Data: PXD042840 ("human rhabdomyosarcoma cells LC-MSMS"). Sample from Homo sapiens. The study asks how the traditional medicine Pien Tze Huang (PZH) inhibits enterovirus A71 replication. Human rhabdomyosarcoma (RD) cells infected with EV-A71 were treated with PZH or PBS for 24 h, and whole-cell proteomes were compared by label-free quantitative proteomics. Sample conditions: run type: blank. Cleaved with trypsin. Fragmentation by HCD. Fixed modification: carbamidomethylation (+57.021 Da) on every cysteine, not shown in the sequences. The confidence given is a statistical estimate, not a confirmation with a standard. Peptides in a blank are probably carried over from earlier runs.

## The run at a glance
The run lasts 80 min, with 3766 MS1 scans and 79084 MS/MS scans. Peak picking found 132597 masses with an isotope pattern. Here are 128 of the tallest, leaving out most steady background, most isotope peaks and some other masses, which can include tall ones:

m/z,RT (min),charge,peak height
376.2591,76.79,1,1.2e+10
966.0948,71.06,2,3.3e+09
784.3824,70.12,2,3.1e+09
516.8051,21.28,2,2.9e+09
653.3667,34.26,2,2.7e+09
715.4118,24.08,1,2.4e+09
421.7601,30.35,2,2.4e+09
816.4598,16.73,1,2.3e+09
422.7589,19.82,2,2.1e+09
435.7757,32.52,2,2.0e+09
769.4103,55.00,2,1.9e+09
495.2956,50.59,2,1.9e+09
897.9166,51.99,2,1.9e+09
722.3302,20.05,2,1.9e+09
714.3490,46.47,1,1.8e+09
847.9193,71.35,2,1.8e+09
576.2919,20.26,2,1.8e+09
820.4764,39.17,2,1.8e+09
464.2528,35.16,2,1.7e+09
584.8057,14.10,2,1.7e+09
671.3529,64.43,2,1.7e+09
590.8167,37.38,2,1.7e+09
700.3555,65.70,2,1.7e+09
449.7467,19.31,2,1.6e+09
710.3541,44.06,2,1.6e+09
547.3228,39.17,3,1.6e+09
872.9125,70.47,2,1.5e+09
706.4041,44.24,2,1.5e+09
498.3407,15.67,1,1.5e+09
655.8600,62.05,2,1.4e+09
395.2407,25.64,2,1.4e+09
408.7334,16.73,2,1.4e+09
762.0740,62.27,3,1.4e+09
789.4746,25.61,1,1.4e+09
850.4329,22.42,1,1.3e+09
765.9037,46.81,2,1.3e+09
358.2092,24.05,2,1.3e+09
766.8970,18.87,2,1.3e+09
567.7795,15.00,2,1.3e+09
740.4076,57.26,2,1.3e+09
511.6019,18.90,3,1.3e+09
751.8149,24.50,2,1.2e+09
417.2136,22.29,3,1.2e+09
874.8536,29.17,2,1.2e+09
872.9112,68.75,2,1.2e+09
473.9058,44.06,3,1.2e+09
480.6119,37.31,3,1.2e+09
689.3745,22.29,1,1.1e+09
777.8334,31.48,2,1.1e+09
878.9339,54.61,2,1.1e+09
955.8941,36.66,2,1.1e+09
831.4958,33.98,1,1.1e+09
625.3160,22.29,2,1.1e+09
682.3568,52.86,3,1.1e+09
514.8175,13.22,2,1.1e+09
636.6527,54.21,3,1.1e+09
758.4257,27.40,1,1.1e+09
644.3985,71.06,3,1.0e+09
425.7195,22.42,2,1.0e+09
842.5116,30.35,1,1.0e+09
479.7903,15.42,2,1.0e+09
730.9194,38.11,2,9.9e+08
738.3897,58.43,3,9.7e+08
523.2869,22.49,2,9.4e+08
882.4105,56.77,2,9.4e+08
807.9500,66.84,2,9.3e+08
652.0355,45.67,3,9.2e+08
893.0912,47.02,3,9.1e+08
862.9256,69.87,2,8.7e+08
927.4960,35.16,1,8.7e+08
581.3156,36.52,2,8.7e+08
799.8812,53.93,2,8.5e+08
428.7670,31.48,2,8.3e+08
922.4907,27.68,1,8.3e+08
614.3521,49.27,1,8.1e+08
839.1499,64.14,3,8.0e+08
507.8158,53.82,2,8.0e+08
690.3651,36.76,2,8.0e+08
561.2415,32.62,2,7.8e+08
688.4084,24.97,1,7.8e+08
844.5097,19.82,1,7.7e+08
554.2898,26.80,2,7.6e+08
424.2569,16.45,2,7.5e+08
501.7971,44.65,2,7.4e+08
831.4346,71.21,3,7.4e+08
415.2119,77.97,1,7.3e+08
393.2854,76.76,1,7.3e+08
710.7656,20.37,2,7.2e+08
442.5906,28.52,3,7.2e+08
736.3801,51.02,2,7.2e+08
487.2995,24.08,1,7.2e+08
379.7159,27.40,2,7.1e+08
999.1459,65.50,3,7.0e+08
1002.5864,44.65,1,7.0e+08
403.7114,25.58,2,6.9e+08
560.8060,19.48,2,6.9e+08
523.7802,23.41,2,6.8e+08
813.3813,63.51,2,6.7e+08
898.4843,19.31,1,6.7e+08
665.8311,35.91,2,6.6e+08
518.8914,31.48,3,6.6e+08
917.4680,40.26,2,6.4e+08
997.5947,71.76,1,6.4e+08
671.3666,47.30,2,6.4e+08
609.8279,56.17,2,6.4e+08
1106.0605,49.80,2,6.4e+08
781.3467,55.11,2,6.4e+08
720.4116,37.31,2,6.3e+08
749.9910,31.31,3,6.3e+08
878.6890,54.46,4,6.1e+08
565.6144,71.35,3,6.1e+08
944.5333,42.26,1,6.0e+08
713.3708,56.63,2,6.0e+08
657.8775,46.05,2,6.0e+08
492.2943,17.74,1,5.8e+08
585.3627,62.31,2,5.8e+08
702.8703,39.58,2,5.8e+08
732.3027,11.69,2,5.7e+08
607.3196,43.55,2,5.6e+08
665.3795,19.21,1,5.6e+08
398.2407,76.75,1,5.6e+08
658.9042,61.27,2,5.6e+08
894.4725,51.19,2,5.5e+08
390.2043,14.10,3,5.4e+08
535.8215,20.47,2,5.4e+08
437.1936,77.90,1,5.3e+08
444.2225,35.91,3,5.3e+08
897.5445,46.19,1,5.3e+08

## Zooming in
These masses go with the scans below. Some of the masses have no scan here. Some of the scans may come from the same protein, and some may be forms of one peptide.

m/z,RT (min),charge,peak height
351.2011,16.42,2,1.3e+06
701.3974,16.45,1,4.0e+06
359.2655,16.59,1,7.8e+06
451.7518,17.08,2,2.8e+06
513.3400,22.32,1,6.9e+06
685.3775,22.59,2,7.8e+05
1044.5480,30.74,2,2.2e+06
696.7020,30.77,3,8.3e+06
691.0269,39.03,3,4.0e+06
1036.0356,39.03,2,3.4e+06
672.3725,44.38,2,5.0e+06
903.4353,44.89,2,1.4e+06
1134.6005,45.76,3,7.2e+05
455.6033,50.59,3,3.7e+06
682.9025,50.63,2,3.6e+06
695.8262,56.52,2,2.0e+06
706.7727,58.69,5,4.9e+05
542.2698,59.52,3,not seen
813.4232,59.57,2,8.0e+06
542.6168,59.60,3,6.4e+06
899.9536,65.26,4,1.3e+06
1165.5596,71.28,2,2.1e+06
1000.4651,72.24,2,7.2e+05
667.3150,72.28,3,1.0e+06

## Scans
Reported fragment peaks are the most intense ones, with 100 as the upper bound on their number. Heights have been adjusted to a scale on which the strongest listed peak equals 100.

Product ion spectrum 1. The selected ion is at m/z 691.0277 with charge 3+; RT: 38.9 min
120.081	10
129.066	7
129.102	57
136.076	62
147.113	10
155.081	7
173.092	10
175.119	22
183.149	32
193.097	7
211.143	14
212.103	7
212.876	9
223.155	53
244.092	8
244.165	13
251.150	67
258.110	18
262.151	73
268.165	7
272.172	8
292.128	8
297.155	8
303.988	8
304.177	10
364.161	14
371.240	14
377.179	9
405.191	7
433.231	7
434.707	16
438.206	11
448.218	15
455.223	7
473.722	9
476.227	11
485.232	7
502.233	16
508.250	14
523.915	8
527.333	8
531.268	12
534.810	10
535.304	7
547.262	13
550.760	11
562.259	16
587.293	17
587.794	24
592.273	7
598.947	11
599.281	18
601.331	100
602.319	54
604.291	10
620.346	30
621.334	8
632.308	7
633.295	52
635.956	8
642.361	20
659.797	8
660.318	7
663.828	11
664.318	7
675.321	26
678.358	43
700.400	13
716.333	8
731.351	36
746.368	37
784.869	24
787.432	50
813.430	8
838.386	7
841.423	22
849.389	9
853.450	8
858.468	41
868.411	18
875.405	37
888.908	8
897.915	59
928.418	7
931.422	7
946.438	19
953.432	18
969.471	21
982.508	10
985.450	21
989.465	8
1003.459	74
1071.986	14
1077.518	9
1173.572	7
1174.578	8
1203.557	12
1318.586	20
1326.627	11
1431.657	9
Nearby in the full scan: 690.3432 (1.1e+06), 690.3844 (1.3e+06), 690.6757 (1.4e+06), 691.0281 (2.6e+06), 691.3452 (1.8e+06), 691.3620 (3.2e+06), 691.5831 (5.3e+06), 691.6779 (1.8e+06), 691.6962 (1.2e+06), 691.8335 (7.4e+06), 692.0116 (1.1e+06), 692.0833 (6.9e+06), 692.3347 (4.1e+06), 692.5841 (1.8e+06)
Fragment ions: 147.113 is y1+ +K, 601.331 is y6+, 700.400 is y7+ +V, 787.432 is y8+ +S, 858.468 is y9+ +A, 534.810 is y11++ +PL, 405.191 is b4+, 476.227 is b5+ +A, 547.262 is b6+ +A, 675.321 is b8+ +GA, 875.405 is b10+ +AE, 438.206 is b10++, 946.438 is b11+ +A, 473.722 is b11++, 1003.459 is b12+ +G, 502.233 is b12++, 550.760 is b13++ +P, 129.102 is y1-H2O+, 985.450 is b12-H2O+, 258.110 is int(EAG), 268.165 is int(GPL), 297.155 is int(PAQ), 455.223 is int(PAQSA)
Possible identities:
- (-17.03)-QGVHAAGAAEAGPLASVPAQSAK (99%)

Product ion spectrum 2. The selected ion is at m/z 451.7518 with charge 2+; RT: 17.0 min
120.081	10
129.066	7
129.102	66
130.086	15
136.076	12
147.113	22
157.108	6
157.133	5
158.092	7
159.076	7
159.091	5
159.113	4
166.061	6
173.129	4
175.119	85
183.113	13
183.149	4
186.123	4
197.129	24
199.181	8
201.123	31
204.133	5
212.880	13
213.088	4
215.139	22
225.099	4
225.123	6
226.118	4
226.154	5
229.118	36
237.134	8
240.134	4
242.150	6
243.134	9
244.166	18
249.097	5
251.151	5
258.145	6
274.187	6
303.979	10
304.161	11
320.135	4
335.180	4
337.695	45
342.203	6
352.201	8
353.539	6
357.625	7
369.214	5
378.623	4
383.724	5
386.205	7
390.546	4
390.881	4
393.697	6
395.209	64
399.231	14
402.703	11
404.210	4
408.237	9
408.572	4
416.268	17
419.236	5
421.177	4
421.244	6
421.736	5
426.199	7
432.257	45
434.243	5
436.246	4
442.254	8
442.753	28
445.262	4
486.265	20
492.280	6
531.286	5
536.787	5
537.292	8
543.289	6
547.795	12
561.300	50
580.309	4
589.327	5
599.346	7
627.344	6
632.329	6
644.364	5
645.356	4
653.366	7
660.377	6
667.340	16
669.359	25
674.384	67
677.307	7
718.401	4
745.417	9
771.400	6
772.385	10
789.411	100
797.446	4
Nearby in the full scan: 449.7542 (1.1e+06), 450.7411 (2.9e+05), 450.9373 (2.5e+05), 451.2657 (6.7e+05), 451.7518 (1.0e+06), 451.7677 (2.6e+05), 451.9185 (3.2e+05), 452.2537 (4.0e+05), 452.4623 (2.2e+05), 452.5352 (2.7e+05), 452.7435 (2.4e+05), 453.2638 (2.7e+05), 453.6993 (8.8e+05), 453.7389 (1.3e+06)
Fragment ions: 175.119 is y1+ +R, 304.161 is y2+ +E, 432.257 is y3+ +K, 561.300 is y4+ +E, 674.384 is y5+ +L, 337.695 is y5++, 789.411 is y6+ +D, 395.209 is y6++, 229.118 is b2+ +ID, 342.203 is b3+ +L, 599.346 is b5+ +EK, 157.108 is y1-H2O+, 158.092 is y1-NH3+, 543.289 is y4-H2O+, 771.400 is y6-H2O+, 772.385 is y6-NH3+, 386.205 is y6-H2O++, 201.123 is a2+, 215.139 is int(LE-CO), 225.123 is int(LE-H2O), 240.134 is int(EK-H2O), 243.134 is int(LE), 258.145 is int(EK)
Possible identities:
- IDLEKER (80%)
- LDLEERK (15%)
More than one peptide fits the precursor and some of the fragments.

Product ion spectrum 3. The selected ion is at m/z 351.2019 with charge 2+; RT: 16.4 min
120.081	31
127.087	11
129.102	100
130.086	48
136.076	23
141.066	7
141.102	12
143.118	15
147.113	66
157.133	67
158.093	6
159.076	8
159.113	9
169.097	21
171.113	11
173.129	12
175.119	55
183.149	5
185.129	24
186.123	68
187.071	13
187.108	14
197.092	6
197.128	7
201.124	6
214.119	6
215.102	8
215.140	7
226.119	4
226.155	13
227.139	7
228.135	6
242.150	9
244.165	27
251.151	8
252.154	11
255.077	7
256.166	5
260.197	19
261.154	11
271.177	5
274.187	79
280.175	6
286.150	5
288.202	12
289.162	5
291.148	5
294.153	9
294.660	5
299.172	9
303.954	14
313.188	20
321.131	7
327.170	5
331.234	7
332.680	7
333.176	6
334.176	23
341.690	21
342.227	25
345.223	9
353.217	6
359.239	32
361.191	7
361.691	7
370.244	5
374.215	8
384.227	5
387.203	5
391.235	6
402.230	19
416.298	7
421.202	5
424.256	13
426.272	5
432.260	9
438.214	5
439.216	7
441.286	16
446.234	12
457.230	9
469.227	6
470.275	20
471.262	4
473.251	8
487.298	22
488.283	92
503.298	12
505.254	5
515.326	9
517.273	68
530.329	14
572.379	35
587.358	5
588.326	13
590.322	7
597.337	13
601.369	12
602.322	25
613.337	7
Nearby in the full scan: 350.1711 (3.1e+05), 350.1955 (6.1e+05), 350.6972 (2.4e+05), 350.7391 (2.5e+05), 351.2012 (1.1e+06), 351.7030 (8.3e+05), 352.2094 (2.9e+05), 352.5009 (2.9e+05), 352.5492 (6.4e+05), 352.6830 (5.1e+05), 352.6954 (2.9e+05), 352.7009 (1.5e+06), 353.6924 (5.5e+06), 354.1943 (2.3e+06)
Fragment ions: 175.119 is y1+ +R, 274.187 is y2+ +V, 446.234 is y4+ +GD, 517.273 is y5+ +A, 185.129 is b2+ +AL, 256.166 is b3+ +A, 313.188 is b4+ +G, 158.093 is y1-NH3+, 613.337 is y6-NH3+, 157.133 is a2+, 242.150 is int(LAG)
Possible identities:
- ALAGDVR (85%)
Probable second peptide in the scan: KGLAAIK [z=2] - 147.113 is y1+, 186.123 is b2+, 260.197 is y2+, 331.234 is y3+, 370.244 is b4+, 441.286 is b5+, 572.379 is y6+

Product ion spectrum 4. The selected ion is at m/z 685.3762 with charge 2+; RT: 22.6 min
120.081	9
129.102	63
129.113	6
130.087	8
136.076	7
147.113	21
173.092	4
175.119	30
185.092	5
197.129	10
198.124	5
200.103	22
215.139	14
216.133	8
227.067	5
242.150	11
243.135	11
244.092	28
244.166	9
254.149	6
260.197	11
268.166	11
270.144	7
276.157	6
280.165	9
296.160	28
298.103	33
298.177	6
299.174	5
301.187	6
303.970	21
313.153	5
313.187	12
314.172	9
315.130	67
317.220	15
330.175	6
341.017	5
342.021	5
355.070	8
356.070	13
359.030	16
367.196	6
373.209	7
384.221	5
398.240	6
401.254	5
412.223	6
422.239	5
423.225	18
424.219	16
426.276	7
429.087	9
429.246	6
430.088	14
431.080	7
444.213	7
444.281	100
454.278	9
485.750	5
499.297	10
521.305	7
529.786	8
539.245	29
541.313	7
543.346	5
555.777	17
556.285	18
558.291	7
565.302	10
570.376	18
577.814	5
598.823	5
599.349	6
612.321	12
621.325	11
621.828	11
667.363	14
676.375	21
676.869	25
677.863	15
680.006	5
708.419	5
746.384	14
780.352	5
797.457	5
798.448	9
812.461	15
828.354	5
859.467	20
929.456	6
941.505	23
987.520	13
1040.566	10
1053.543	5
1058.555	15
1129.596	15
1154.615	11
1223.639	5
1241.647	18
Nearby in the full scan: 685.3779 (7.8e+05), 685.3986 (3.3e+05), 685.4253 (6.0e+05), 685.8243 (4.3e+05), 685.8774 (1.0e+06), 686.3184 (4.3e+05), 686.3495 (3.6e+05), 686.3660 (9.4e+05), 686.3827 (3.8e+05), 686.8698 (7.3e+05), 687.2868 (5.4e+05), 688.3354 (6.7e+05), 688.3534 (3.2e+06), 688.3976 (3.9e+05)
Fragment ions: 147.113 is y1+ +K, 260.197 is y2+ +L, 317.220 is y3+ +G, 454.278 is y4+ +H, 541.313 is y5+ +S, 812.461 is y8+ +SAL, 941.505 is y9+ +E, 1040.566 is y10+ +V, 1154.615 is y11+ +N, 577.814 is y11++, 1241.647 is y12+ +S, 621.325 is y12++, 216.133 is b2+ +KS, 330.175 is b3+ +N, 429.246 is b4+ +V, 558.291 is b5+ +E, 1053.543 is b10+, 555.777 is b11++ +G, 1223.639 is b12+ +L, 612.321 is b12++, 129.102 is y1-H2O+, 130.087 is y1-NH3+, 198.124 is b2-H2O+, 313.153 is b3-NH3+, 412.223 is b4-NH3+, 676.375 is precursor-H2O++, 676.869 is precursor-NH3++, 621.828 is y12++ iso1
Possible identities:
- KSNVESALSHGLK (99%)
Probable second peptide in the scan: ELAAQLNEEAKR [z=2] - 175.119 is y1+, 243.135 is b2+, 314.172 is b3+, 746.384 is y6+, 859.467 is y7+, 987.520 is y8+, 1058.555 is y9+, 1129.596 is y10+

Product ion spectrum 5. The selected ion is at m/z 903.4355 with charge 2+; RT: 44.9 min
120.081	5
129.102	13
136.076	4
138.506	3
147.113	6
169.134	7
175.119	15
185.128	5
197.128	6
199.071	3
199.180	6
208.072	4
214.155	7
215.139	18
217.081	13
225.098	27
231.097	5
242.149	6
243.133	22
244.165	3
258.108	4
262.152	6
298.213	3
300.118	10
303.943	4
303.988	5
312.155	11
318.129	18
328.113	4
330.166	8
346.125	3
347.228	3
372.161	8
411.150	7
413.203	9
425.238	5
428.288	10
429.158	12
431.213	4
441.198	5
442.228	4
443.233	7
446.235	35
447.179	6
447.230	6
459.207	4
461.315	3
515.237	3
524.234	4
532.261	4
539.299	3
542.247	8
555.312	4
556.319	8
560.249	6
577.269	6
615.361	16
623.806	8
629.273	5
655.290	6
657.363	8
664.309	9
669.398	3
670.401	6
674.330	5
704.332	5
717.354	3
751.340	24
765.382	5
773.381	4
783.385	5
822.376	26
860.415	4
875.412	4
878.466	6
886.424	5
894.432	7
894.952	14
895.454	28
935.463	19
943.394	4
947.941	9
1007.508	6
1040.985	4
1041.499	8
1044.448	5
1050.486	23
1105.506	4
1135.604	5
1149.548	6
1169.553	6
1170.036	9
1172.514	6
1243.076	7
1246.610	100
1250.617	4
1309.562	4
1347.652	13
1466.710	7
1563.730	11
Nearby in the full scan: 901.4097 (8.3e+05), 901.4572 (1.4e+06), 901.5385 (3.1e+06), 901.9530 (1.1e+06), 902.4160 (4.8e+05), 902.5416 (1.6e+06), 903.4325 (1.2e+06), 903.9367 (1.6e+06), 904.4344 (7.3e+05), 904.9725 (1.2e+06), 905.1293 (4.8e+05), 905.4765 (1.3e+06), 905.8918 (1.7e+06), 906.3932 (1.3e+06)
Fragment ions: 175.119 is y1+ +R, 262.152 is y2+ +S, 446.235 is y4+ +PS, 577.269 is y5+ +M, 664.309 is y6+ +S, 751.340 is y7+ +S, 822.376 is y8+ +A, 935.463 is y9+ +L, 1050.486 is y10+ +D, 1149.548 is y11+ +V, 1246.610 is y12+ +P, 623.806 is y12++, 1347.652 is y13+ +T, 674.330 is y13++, 1563.730 is y15+ +SE, 243.133 is b2+ +IE, 330.166 is b3+ +S, 459.207 is b4+ +E, 560.249 is b5+ +T, 312.155 is b3-H2O+, 441.198 is b4-H2O+, 542.247 is b5-H2O+, 215.139 is a2+, 431.213 is a4+, 532.261 is a5+, 894.432 is precursor-H2O++, 169.134 is int(PV-CO), 185.128 is int(LA), 197.128 is int(PV), 199.071 is int(ES-H2O), 217.081 is int(ES), 231.097 is int(ET), 300.118 is int(SET-H2O), 318.129 is int(SET), 328.113 is int(ESE-H2O), 346.125 is int(ESE), 413.203 is int(TPVD), 425.238 is int(PVDL)
Possible identities:
- IESETPVDLASSMPSSR (99%)

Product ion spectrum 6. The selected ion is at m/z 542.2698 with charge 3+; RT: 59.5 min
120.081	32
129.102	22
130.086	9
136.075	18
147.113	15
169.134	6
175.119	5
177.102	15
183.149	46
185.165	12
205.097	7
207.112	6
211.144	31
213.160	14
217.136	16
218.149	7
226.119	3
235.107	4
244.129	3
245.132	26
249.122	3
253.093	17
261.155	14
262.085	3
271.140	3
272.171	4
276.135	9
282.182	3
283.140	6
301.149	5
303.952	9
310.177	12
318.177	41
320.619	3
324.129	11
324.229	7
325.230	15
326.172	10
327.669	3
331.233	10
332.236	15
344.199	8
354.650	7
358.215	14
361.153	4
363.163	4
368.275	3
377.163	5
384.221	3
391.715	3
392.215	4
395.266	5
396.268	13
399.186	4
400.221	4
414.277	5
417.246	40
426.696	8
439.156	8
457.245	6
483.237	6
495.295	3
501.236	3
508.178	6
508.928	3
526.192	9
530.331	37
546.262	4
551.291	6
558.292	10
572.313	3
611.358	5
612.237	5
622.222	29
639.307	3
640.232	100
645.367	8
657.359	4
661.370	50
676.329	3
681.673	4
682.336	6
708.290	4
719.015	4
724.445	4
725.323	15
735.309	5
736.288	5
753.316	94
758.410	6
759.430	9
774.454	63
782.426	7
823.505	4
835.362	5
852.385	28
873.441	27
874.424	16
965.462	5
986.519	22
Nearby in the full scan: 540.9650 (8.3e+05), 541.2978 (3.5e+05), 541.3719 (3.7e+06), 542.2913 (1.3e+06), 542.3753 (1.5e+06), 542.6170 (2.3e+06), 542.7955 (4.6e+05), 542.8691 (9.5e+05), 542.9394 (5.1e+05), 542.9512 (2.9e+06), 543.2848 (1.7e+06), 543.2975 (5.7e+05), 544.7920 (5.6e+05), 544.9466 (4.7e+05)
Fragment ions: no assignments
Possible identities: no confident match

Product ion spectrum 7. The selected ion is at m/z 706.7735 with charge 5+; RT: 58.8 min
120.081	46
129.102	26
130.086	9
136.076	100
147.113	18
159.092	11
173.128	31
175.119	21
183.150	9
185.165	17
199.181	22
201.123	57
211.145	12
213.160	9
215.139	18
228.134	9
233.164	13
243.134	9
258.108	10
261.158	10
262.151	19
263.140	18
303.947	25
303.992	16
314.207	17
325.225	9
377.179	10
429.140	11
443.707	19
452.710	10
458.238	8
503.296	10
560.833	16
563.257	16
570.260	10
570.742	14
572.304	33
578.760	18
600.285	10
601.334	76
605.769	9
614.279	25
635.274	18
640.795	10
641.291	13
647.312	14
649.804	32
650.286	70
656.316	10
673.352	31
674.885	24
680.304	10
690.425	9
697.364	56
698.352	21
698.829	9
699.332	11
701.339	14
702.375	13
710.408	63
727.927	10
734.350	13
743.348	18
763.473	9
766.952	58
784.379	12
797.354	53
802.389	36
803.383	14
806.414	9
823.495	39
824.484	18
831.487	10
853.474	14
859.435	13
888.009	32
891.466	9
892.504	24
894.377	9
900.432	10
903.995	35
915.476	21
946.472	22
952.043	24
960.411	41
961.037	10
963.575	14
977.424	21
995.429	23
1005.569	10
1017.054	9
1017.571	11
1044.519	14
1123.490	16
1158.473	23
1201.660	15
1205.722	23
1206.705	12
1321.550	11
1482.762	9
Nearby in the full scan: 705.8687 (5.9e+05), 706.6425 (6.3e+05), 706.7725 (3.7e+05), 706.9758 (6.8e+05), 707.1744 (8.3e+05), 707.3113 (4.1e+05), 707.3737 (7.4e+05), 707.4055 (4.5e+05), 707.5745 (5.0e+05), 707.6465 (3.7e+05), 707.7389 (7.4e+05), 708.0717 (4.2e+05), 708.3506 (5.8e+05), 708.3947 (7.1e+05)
Fragment ions: 175.119 is y1+ +R, 560.833 is y9++, 674.885 is y11++ +LD, 710.408 is y12++ +A, 766.952 is y13++ +L, 823.495 is y14++ +L, 888.009 is y15++ +E, 952.043 is y16++ +Q, 578.760 is b12++, 614.279 is b13++ +A, 649.804 is b14++ +A, 699.332 is b15++ +V, 605.769 is b13-NH3++, 640.795 is b14-H2O++, 641.291 is b14-NH3++
Possible identities:
- QAPHHAADDGVGAAVTEQELLALDTIRPEHVLR (90%)
Probable second peptide in the scan: RFDIDSCTYYFSWDSR [z=3] - 262.151 is y2+, 377.179 is y3+, 563.257 is y4+, 647.312 is b5+, 650.286 is y5+, 734.350 is b6+, 797.354 is y6+, 894.377 is b7+, 995.429 is b8+, 1123.490 is y8+, 1321.550 is b10+

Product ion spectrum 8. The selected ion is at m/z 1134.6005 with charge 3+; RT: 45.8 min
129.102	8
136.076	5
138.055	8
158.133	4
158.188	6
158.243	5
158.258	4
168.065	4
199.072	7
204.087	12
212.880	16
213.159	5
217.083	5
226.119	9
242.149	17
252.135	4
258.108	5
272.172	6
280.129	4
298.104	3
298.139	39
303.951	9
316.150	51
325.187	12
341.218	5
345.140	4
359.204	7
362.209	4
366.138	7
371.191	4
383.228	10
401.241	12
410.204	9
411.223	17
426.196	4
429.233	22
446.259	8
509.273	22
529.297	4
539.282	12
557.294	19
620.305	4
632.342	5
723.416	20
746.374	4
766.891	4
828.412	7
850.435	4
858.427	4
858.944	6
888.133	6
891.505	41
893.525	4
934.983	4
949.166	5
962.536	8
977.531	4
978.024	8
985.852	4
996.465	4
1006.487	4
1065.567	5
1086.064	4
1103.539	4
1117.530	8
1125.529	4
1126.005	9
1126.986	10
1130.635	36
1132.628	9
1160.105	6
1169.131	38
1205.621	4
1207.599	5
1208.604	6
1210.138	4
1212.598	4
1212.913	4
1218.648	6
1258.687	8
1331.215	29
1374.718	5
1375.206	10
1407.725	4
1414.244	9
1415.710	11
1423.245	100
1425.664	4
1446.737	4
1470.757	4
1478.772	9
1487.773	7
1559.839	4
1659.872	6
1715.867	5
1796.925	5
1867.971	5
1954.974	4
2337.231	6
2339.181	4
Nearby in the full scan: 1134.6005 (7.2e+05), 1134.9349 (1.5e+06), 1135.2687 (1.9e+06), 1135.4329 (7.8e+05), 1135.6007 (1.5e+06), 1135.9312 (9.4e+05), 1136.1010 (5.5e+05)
Fragment ions: 272.172 is y2+ +PR, 359.204 is y3+ +S, 723.416 is y7+, 362.209 is y7++, 891.505 is y9+ +PA, 446.259 is y9++, 962.536 is y10+ +A, 1130.635 is y12+ +PA, 1258.687 is y13+ +Q, 1487.773 is y15+ +TQ, 1659.872 is y17+ +TA, 1796.925 is y18+ +H, 1867.971 is y19+ +A, 2337.231 is y24+, 1169.131 is y24++, 1218.648 is y25++ +V, 1331.215 is y27++ +PQ, 1374.718 is y28++ +S, 1423.245 is y29++ +P, 217.083 is b2+ +ES, 316.150 is b3+ +V, 429.233 is b4+ +L, 557.294 is b5+ +Q, 1065.567 is b10+, 1470.757 is y15-NH3+, 1160.105 is y24-H2O++, 1210.138 is y25-NH3++, 1414.244 is y29-H2O++, 1478.772 is y30-NH3++, 199.072 is b2-H2O+, 298.139 is b3-H2O+, 411.223 is b4-H2O+, 539.282 is b5-H2O+, 401.241 is a4+, 529.297 is a5+, 213.159 is int(VL), 226.119 is int(QP), 242.149 is int(LQ), 325.187 is int(PQV), 341.218 is int(VLQ), 371.191 is int(PATT), 410.204 is int(QPSP), 509.273 is int(PSPQV)
Possible identities:
- ESVLQPSPQVPATTVAHTATQQPAAPAPPAVSPR (99%)

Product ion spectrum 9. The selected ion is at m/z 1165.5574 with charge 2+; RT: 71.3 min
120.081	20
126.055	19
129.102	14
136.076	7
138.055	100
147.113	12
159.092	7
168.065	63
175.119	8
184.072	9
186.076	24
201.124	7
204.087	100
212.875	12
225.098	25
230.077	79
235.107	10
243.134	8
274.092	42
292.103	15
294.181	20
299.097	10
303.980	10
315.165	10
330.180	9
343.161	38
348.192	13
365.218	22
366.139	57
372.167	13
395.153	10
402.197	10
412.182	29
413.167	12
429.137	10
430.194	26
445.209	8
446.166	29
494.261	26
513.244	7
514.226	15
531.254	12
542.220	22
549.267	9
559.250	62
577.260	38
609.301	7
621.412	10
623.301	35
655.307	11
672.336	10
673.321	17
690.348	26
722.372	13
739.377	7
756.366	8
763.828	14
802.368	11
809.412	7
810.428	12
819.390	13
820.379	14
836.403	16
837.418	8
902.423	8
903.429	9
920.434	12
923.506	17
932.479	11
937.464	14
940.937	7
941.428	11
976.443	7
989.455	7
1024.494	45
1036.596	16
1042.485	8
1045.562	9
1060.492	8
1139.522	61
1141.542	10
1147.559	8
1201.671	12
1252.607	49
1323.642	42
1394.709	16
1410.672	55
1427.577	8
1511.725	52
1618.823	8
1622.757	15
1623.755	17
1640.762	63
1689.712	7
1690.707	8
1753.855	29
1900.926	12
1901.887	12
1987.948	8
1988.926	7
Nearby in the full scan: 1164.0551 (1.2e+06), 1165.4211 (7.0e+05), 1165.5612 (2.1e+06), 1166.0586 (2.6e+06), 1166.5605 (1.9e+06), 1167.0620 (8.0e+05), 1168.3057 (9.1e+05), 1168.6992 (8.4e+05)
Fragment ions: 147.113 is y1+ +K, 294.181 is y2+ +F, 365.218 is y3+ +A, 494.261 is y4+ +E, 623.301 is y5+ +E, 722.372 is y6+ +V, 937.464 is y8+ +TN, 1024.494 is y9+ +S, 1139.522 is y10+ +D, 1252.607 is y11+ +L, 1323.642 is y12+ +A, 1410.672 is y13+ +S, 1511.725 is y14+ +T, 756.366 is y14++, 1640.762 is y15+ +E, 1753.855 is y16+ +I, 1900.926 is y17+ +F, 1987.948 is y18+ +S, 230.077 is b2+ +NN(+0.98), 343.161 is b3+ +L, 430.194 is b4+ +S, 577.260 is b5+ +F, 690.348 is b6+ +I, 819.390 is b7+ +E, 920.434 is b8+ +T, 129.102 is y1-H2O+, 348.192 is y3-NH3+, 1622.757 is y15-H2O+, 1623.755 is y15-NH3+, 412.182 is b4-H2O+, 413.167 is b4-NH3+, 559.250 is b5-H2O+, 672.336 is b6-H2O+, 673.321 is b6-NH3+, 802.368 is b7-NH3+, 902.423 is b8-H2O+, 989.455 is b9-H2O+, 1060.492 is b10-H2O+, 315.165 is a3+, 402.197 is a4+, 549.267 is a5+, 201.124 is int(LS), 235.107 is int(SF), 243.134 is int(IE), 120.081 is imm F
Possible identities:
- NN(+0.98)LSFIETSALDSTNVEEAFK (55%)
- N(+0.98)NLSFIETSALDSTNVEEAFK (45%)
Positional isomers that this scan does not fully resolve.

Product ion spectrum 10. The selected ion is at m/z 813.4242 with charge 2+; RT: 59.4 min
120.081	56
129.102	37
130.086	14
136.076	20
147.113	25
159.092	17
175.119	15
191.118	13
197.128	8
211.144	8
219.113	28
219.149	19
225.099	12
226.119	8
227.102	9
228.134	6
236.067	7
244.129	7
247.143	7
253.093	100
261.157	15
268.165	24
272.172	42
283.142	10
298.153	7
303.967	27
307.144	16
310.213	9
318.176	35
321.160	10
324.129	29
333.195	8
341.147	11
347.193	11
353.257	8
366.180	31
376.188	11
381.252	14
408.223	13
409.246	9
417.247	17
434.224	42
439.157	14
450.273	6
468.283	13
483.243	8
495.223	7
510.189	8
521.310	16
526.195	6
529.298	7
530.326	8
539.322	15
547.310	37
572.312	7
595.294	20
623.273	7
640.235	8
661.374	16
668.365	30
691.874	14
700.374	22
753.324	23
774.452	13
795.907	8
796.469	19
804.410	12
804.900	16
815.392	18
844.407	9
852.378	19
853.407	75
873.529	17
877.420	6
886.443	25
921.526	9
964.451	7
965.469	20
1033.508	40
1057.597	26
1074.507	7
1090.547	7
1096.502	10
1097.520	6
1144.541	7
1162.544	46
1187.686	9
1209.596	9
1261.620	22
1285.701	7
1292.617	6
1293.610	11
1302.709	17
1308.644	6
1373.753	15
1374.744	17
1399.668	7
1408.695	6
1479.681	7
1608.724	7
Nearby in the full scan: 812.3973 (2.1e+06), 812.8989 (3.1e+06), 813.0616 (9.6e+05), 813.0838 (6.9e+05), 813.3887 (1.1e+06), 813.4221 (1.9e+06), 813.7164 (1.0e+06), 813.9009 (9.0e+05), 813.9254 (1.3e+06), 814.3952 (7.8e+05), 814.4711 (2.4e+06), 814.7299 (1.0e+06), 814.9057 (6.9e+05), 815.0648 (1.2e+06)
Fragment ions: 147.113 is y1+ +K, 261.157 is y2+ +N, 318.176 is y3+ +G, 417.247 is y4+ +V, 530.326 is y5+ +L, 661.374 is y6+ +M, 774.452 is y7+ +I, 873.529 is y8+ +V, 1187.686 is y11+ +SNI, 1302.709 is y12+ +D, 1373.753 is y13+ +A, 253.093 is b2+ +DH, 324.129 is b3+ +A, 439.157 is b4+ +D, 526.195 is b5+ +S, 640.235 is b6+ +N, 753.324 is b7+ +I, 852.378 is b8+ +V, 965.469 is b9+ +I, 483.243 is b9++, 1096.502 is b10+ +M, 1209.596 is b11+ +L, 1308.644 is b12+ +V, 129.102 is y1-H2O+, 130.086 is y1-NH3+, 244.129 is y2-NH3+, 1285.701 is y12-NH3+, 225.099 is a2+, 804.410 is precursor-H2O++, 804.900 is precursor-NH3++, 1374.744 is y13+ iso1
Possible identities:
- DHADSNIVIMLVGNK (99%)

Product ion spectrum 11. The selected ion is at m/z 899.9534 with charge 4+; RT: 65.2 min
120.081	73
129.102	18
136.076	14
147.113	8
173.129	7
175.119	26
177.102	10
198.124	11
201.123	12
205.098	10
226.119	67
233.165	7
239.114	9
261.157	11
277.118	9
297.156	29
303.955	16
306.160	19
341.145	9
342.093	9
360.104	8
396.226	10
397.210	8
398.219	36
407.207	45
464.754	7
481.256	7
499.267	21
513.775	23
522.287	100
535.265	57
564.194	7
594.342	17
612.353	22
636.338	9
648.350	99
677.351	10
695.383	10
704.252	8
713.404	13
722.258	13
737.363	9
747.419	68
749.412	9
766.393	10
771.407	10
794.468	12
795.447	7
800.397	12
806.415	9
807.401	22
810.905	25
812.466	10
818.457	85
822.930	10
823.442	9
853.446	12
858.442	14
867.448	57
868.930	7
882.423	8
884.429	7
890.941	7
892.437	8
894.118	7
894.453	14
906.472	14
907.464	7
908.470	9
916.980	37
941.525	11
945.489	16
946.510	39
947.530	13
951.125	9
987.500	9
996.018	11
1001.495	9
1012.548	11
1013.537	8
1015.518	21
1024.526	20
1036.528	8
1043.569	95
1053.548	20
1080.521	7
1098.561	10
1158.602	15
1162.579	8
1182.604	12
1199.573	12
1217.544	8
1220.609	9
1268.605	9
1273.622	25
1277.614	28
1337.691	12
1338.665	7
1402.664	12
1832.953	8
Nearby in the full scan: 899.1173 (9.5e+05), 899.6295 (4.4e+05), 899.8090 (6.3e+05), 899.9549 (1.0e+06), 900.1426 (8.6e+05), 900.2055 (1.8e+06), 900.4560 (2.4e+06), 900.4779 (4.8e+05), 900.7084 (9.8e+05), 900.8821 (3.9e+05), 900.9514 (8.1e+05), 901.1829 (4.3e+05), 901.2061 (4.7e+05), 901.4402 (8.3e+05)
Fragment ions: 175.119 is y1+ +R, 306.160 is y2+ +M, 407.207 is y3+ +T, 535.265 is y4+ +Q, 648.350 is y5+ +L, 747.419 is y6+ +V, 818.457 is y7+ +A, 946.510 is y8+ +Q, 1043.569 is y9+ +P, 522.287 is y9++, 1158.602 is y10+ +D, 1273.622 is y11+ +D, 1402.664 is y12+ +E, 261.157 is b2+ +LF, 398.219 is b3+ +H, 499.267 is b4+ +T, 612.353 is b5+ +L, 713.404 is b6+ +T, 812.466 is b7+ +V, 1012.548 is b9+ +EA, 1337.691 is b12+ +STH, 810.905 is b15++ +PDA, 867.448 is b16++ +L, 1832.953 is b17+ +V, 916.980 is b17++, 945.489 is b18++ +G, 996.018 is b19++ +T, 1024.526 is b20++ +G, 1162.579 is b22++ +FE, 1277.614 is b24++ +DD, 884.429 is b25+++ +P, 464.754 is y8-H2O++, 513.775 is y9-NH3++, 481.256 is b4-H2O+, 594.342 is b5-H2O+, 695.383 is b6-H2O+, 858.442 is b16-H2O++, 1015.518 is b20-H2O++, 1268.605 is b24-H2O++, 233.165 is a2+, 173.129 is int(TV-CO), 177.102 is int(GF-CO), 198.124 is int(PQ-CO), 201.123 is int(TV), 205.098 is int(GF), 226.119 is int(PQ), 239.114 is int(HT), 277.118 is int(FE), 297.156 is int(PQA), 341.145 is int(DPQ), 342.093 is int(EDD-H2O), 360.104 is int(EDD), 396.226 is int(PQAV), 397.210 is int(PDAL), 120.081 is imm F
Possible identities:
- LFHTLTVEASTHPDALVGTGFEDDPQAVLQTMR (99%)

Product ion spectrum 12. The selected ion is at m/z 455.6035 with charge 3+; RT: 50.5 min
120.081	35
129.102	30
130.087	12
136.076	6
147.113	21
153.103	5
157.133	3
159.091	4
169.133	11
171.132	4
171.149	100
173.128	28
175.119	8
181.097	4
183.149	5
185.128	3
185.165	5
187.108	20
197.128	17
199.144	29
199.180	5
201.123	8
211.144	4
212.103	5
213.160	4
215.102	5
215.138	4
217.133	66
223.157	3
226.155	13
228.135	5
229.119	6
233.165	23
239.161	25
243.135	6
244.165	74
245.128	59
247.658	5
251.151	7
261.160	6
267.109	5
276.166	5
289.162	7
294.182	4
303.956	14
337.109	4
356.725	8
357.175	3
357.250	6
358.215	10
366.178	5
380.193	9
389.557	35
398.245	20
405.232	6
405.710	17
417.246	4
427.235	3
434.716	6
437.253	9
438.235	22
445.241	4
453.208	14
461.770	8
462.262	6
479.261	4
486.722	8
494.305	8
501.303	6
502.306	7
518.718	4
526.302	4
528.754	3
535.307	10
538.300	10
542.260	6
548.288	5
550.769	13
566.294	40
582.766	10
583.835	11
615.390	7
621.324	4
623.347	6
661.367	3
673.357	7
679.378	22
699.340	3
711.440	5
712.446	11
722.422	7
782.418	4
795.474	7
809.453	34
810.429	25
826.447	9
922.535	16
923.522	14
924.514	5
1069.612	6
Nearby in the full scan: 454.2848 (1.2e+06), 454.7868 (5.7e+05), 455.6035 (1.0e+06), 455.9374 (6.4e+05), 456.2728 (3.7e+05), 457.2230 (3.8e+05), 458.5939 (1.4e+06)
Fragment ions: 147.113 is y1+ +K, 244.165 is y2+ +P, 357.250 is y3+ +I, 494.305 is y4+ +H, 247.658 is y4++, 623.347 is y5+ +E, 722.422 is y6+ +V, 809.453 is y7+ +S, 405.232 is y7++, 922.535 is y8+ +I, 461.770 is y8++, 1069.612 is y9+ +F, 535.307 is y9++, 583.835 is y10++ +P, 389.557 is y10+++, 199.144 is b2+ +VV, 129.102 is y1-H2O+, 130.087 is y1-NH3+, 226.155 is y2-H2O+, 526.302 is y9-H2O++, 171.149 is a2+, 358.215 is int(PFI), 366.178 is int(VEH), 380.193 is int(EHI), 445.241 is int(PFIS), 453.208 is int(SVEH), 479.261 is int(VEHI), 673.357 is int(PFISVE), 120.081 is imm F
Possible identities:
- VVPFISVEHIPK (99%)

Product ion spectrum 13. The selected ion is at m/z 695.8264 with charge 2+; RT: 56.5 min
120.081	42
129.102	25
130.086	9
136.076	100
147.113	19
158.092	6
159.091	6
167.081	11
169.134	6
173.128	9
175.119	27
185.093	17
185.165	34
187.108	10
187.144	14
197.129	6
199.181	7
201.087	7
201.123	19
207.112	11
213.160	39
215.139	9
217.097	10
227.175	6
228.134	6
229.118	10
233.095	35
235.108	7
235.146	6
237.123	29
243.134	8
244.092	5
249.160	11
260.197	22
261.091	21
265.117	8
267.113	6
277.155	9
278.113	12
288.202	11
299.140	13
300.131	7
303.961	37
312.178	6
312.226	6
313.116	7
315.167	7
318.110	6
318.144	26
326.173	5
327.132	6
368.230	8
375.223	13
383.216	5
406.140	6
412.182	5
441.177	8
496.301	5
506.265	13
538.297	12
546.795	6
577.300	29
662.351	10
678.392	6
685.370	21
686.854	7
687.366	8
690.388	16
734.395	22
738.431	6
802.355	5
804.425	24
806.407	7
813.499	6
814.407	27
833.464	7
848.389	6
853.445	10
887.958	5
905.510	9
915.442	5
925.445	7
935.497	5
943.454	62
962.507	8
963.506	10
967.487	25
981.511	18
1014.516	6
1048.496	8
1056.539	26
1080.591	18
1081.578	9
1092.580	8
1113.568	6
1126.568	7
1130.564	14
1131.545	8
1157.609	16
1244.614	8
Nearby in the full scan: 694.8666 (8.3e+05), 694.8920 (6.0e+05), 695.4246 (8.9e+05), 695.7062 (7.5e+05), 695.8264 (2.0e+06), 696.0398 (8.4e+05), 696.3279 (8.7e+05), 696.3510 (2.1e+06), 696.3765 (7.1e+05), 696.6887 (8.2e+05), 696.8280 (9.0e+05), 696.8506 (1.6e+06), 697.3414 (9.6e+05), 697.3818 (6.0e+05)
Fragment ions: 147.113 is y1+ +K, 260.197 is y2+ +L, 375.223 is y3+ +D, 506.265 is y4+ +M, 577.300 is y5+ +A, 690.388 is y6+ +I, 804.425 is y7+ +N, 967.487 is y8+ +Y, 1130.564 is y9+ +Y, 261.091 is b2+ +EM, 129.102 is y1-H2O+, 130.086 is y1-NH3+, 406.140 is b3-H2O+, 233.095 is a2+, 318.110 is int(AMD), 441.177 is int(YYN), 136.076 is imm Y
Possible identities:
- EMYYNIAMDLK (99%)
Probable second peptide in the scan: FSTIEEFSYIR [z=2] - 175.119 is y1+, 235.108 is b2+, 288.202 is y2+, 538.297 is y4+, 685.370 is y5+, 814.407 is y6+, 943.454 is y7+, 1056.539 is y8+, 1244.614 is y10+

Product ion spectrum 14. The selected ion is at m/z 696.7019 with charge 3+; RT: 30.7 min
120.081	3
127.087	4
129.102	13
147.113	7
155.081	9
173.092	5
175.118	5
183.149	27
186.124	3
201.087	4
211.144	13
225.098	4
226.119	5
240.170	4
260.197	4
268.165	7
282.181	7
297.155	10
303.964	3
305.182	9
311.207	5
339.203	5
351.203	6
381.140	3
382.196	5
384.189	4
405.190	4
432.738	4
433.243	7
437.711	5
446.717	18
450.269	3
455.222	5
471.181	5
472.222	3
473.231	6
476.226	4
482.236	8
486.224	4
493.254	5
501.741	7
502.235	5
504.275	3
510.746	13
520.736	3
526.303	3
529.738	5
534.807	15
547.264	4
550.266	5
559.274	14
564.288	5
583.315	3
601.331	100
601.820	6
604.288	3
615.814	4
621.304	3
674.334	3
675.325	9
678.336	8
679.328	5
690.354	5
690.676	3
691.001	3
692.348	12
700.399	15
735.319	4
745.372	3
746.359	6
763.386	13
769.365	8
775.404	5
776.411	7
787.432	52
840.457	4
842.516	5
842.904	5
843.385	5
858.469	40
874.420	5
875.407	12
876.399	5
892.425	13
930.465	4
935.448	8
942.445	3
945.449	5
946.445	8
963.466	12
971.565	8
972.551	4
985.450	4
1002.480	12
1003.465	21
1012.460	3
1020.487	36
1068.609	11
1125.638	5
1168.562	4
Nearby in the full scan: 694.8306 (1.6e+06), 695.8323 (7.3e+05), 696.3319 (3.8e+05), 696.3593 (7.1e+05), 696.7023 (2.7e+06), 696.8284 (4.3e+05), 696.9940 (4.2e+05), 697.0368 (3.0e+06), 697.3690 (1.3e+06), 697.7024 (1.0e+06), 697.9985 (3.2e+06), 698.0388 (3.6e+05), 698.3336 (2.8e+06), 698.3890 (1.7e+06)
Compared with scan 1, the neutral mass is about 17.02 Da heavier. Recurring here: scan 1's y1+, y6+, y7+, y8+, y9+ and y11++. Shifted by that mass, divided by the ion's charge: that scan's b5+ to 493.254, b6+ to 564.288, b8+ to 692.348, b10+ to 892.425, b10++ to 446.717.
Fragment ions: 147.113 is y1+ +K, 305.182 is y3+ +SA, 433.243 is y4+ +Q, 504.275 is y5+ +A, 601.331 is y6+ +P, 700.399 is y7+ +V, 787.432 is y8+ +S, 858.469 is y9+ +A, 1068.609 is y11+ +PL, 534.807 is y11++, 1125.638 is y12+ +G, 493.254 is b5+, 564.288 is b6+ +A, 621.304 is b7+ +G, 692.348 is b8+ +A, 763.386 is b9+ +A, 382.196 is b9++, 892.425 is b10+ +E, 446.717 is b10++, 963.466 is b11+ +A, 482.236 is b11++, 1020.487 is b12+ +G, 510.746 is b12++, 559.274 is b13++ +P, 615.814 is b14++ +L, 129.102 is y1-H2O+, 583.315 is y6-H2O+, 840.457 is y9-H2O+, 405.190 is b4-NH3+, 476.226 is b5-NH3+, 547.264 is b6-NH3+, 604.288 is b7-NH3+, 674.334 is b8-H2O+, 675.325 is b8-NH3+, 745.372 is b9-H2O+, 746.359 is b9-NH3+, 874.420 is b10-H2O+, 875.407 is b10-NH3+, 437.711 is b10-H2O++, 945.449 is b11-H2O+, 946.445 is b11-NH3+, 473.231 is b11-H2O++, 1002.480 is b12-H2O+, 1003.465 is b12-NH3+, 501.741 is b12-H2O++, 502.235 is b12-NH3++, 550.266 is b13-H2O++, 127.087 is int(GP-CO), 155.081 is int(GP), 173.092 is int(AE-CO), 183.149 is int(PL-CO), 201.087 is int(AE), 211.144 is int(PL), 226.119 is int(AGP), 268.165 is int(GPL), 282.181 is int(PLA), 297.155 is int(PAQ), 339.203 is int(AGPL), 384.189 is int(PAQS), 455.222 is int(PAQSA)
Possible identities:
- QGVHAAGAAEAGPLASVPAQSAK (99%)

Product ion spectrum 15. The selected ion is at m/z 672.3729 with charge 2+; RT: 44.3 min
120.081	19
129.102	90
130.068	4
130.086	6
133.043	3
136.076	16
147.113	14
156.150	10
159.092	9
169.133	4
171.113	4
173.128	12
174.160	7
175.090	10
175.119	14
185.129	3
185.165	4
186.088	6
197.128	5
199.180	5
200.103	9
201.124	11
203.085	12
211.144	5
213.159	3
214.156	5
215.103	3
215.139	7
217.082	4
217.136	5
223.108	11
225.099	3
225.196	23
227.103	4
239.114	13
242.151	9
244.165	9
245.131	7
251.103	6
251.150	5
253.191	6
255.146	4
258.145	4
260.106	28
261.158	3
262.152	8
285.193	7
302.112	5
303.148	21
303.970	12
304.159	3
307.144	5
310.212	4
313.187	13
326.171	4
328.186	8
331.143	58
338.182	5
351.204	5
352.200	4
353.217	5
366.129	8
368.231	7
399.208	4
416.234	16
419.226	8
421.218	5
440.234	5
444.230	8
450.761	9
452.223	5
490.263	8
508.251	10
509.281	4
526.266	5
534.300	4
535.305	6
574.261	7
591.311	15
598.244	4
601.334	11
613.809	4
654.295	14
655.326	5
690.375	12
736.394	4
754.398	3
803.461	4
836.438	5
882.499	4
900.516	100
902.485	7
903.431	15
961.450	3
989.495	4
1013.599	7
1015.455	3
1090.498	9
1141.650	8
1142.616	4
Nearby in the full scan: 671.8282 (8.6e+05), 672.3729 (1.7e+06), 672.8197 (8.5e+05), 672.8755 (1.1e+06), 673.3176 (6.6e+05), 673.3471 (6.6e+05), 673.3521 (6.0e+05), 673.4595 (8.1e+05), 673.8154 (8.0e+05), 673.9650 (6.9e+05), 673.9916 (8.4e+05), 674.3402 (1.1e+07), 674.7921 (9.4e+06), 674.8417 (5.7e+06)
Fragment ions: 147.113 is y1+ +K, 419.226 is y4+ +GSQ, 490.263 is y5+ +A, 591.311 is y6+ +T, 690.375 is y7+ +V, 803.461 is y8+ +L, 900.516 is y9+ +P, 450.761 is y9++, 1013.599 is y10+ +I, 1141.650 is y12+ +GA, 203.085 is b2+ +MA, 260.106 is b3+ +G, 331.143 is b4+ +A, 444.230 is b5+ +I, 129.102 is y1-H2O+, 130.086 is y1-NH3+, 258.145 is y2-NH3+, 882.499 is y9-H2O+, 175.090 is a2+, 303.148 is a4+, 416.234 is a5+, 200.103 is int(AGA), 242.151 is int(GAI), 310.212 is int(PLV), 313.187 is int(AGAI)
Possible identities:
- MAGAIPLVTAGSQK (99%)

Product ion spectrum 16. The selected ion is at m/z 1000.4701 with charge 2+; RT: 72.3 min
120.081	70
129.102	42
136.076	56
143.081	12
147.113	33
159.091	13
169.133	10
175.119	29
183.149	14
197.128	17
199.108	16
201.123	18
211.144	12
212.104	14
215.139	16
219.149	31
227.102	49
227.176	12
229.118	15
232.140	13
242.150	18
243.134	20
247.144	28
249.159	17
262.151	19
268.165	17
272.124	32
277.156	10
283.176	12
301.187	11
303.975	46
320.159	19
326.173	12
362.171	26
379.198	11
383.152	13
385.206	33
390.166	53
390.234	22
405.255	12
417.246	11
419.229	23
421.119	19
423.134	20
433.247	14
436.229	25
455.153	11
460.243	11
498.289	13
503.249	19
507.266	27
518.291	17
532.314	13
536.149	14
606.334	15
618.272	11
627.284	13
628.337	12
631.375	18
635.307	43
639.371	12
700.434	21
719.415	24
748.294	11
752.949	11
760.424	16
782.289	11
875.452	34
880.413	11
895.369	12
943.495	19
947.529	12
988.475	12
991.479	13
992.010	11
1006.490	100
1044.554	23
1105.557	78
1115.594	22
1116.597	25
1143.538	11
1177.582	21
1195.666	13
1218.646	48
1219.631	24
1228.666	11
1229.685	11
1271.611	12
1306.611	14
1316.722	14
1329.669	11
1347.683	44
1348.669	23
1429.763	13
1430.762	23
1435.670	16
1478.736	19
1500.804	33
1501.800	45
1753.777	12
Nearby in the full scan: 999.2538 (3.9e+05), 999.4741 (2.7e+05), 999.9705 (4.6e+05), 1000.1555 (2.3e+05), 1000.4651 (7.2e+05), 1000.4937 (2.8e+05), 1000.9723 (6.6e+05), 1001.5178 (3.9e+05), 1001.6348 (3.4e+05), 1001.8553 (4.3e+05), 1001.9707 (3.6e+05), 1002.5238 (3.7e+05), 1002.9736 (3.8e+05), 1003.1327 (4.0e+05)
Fragment ions: 147.113 is y1+ +K, 390.234 is y4+ +GSV, 518.291 is y5+ +Q, 631.375 is y6+ +L, 760.424 is y7+ +E, 875.452 is y8+ +D, 1006.490 is y9+ +M, 1105.557 is y10+ +V, 1218.646 is y11+ +L, 1347.683 is y12+ +E, 1478.736 is y13+ +M, 1753.777 is y15+ +DC, 247.144 is b2+ +VF, 362.171 is b3+ +D, 782.289 is b6+ +CME, 895.369 is b7+ +L, 129.102 is y1-H2O+, 988.475 is y9-H2O+, 1329.669 is y12-H2O+, 219.149 is a2+, 421.119 is int(CME), 423.134 is int(FDC), 536.149 is int(DCME), 120.081 is imm F
Possible identities:
- VFDCMELVMDELQGSVK (99%)

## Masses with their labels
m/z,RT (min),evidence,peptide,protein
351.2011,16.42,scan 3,ALAGDVR,QSOX2
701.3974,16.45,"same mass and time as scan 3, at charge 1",ALAGDVR,QSOX2
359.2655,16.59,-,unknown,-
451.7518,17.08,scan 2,IDLEKER (uncertain),"RAB21, if the peptide is right"
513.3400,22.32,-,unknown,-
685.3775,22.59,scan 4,KSNVESALSHGLK,NOL8
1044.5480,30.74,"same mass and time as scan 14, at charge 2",QGVHAAGAAEAGPLASVPAQSAK,ZC3HAV1L
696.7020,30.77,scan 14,QGVHAAGAAEAGPLASVPAQSAK,ZC3HAV1L
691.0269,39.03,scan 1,(-17.03)-QGVHAAGAAEAGPLASVPAQSAK,ZC3HAV1L
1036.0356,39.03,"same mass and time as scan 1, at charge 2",(-17.03)-QGVHAAGAAEAGPLASVPAQSAK,ZC3HAV1L
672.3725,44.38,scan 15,MAGAIPLVTAGSQK,TP53I3
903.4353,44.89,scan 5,IESETPVDLASSMPSSR,AFF4
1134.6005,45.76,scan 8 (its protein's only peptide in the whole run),ESVLQPSPQVPATTVAHTATQQPAAPAPPAVSPR,OLFML2B (rests on one peptide)
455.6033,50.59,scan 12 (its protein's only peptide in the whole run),VVPFISVEHIPK,GFRA1 (rests on one peptide)
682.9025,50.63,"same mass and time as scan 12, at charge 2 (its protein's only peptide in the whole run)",VVPFISVEHIPK,GFRA1 (rests on one peptide)
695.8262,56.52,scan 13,EMYYNIAMDLK,NOL8
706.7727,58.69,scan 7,QAPHHAADDGVGAAVTEQELLALDTIRPEHVLR,UNC119B
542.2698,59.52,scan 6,unknown,-
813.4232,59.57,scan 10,DHADSNIVIMLVGNK,RAB11B (or a close relative)
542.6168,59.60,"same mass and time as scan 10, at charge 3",DHADSNIVIMLVGNK,RAB11B (or a close relative)
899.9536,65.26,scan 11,LFHTLTVEASTHPDALVGTGFEDDPQAVLQTMR,QSOX2
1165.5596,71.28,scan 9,NN(+0.98)LSFIETSALDSTNVEEAFK (site uncertain),RAB11B
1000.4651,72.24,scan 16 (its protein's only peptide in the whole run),VFDCMELVMDELQGSVK,DSN1 (rests on one peptide)
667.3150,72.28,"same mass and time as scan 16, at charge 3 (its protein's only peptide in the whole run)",VFDCMELVMDELQGSVK,DSN1 (rests on one peptide)

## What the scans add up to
- Scans 3 and 11: 2 peptides of Sulfhydryl oxidase 2 (QSOX2, Q6ZRP7). These scans cover residues 103-109 and 435-467 of its 698 residues.
- Scans 4 and 13: 2 peptides of Nucleolar protein 8 (NOL8, Q76FK4). These scans cover residues 431-443 and 988-998 of its 1167 residues.
- Scans 9 and 10: 2 peptides of Ras-related protein Rab-11B (RAB11B, Q15907). These scans cover residues 111-125 and 146-166 of its 218 residues. 1 of the peptides could also come from a close relative.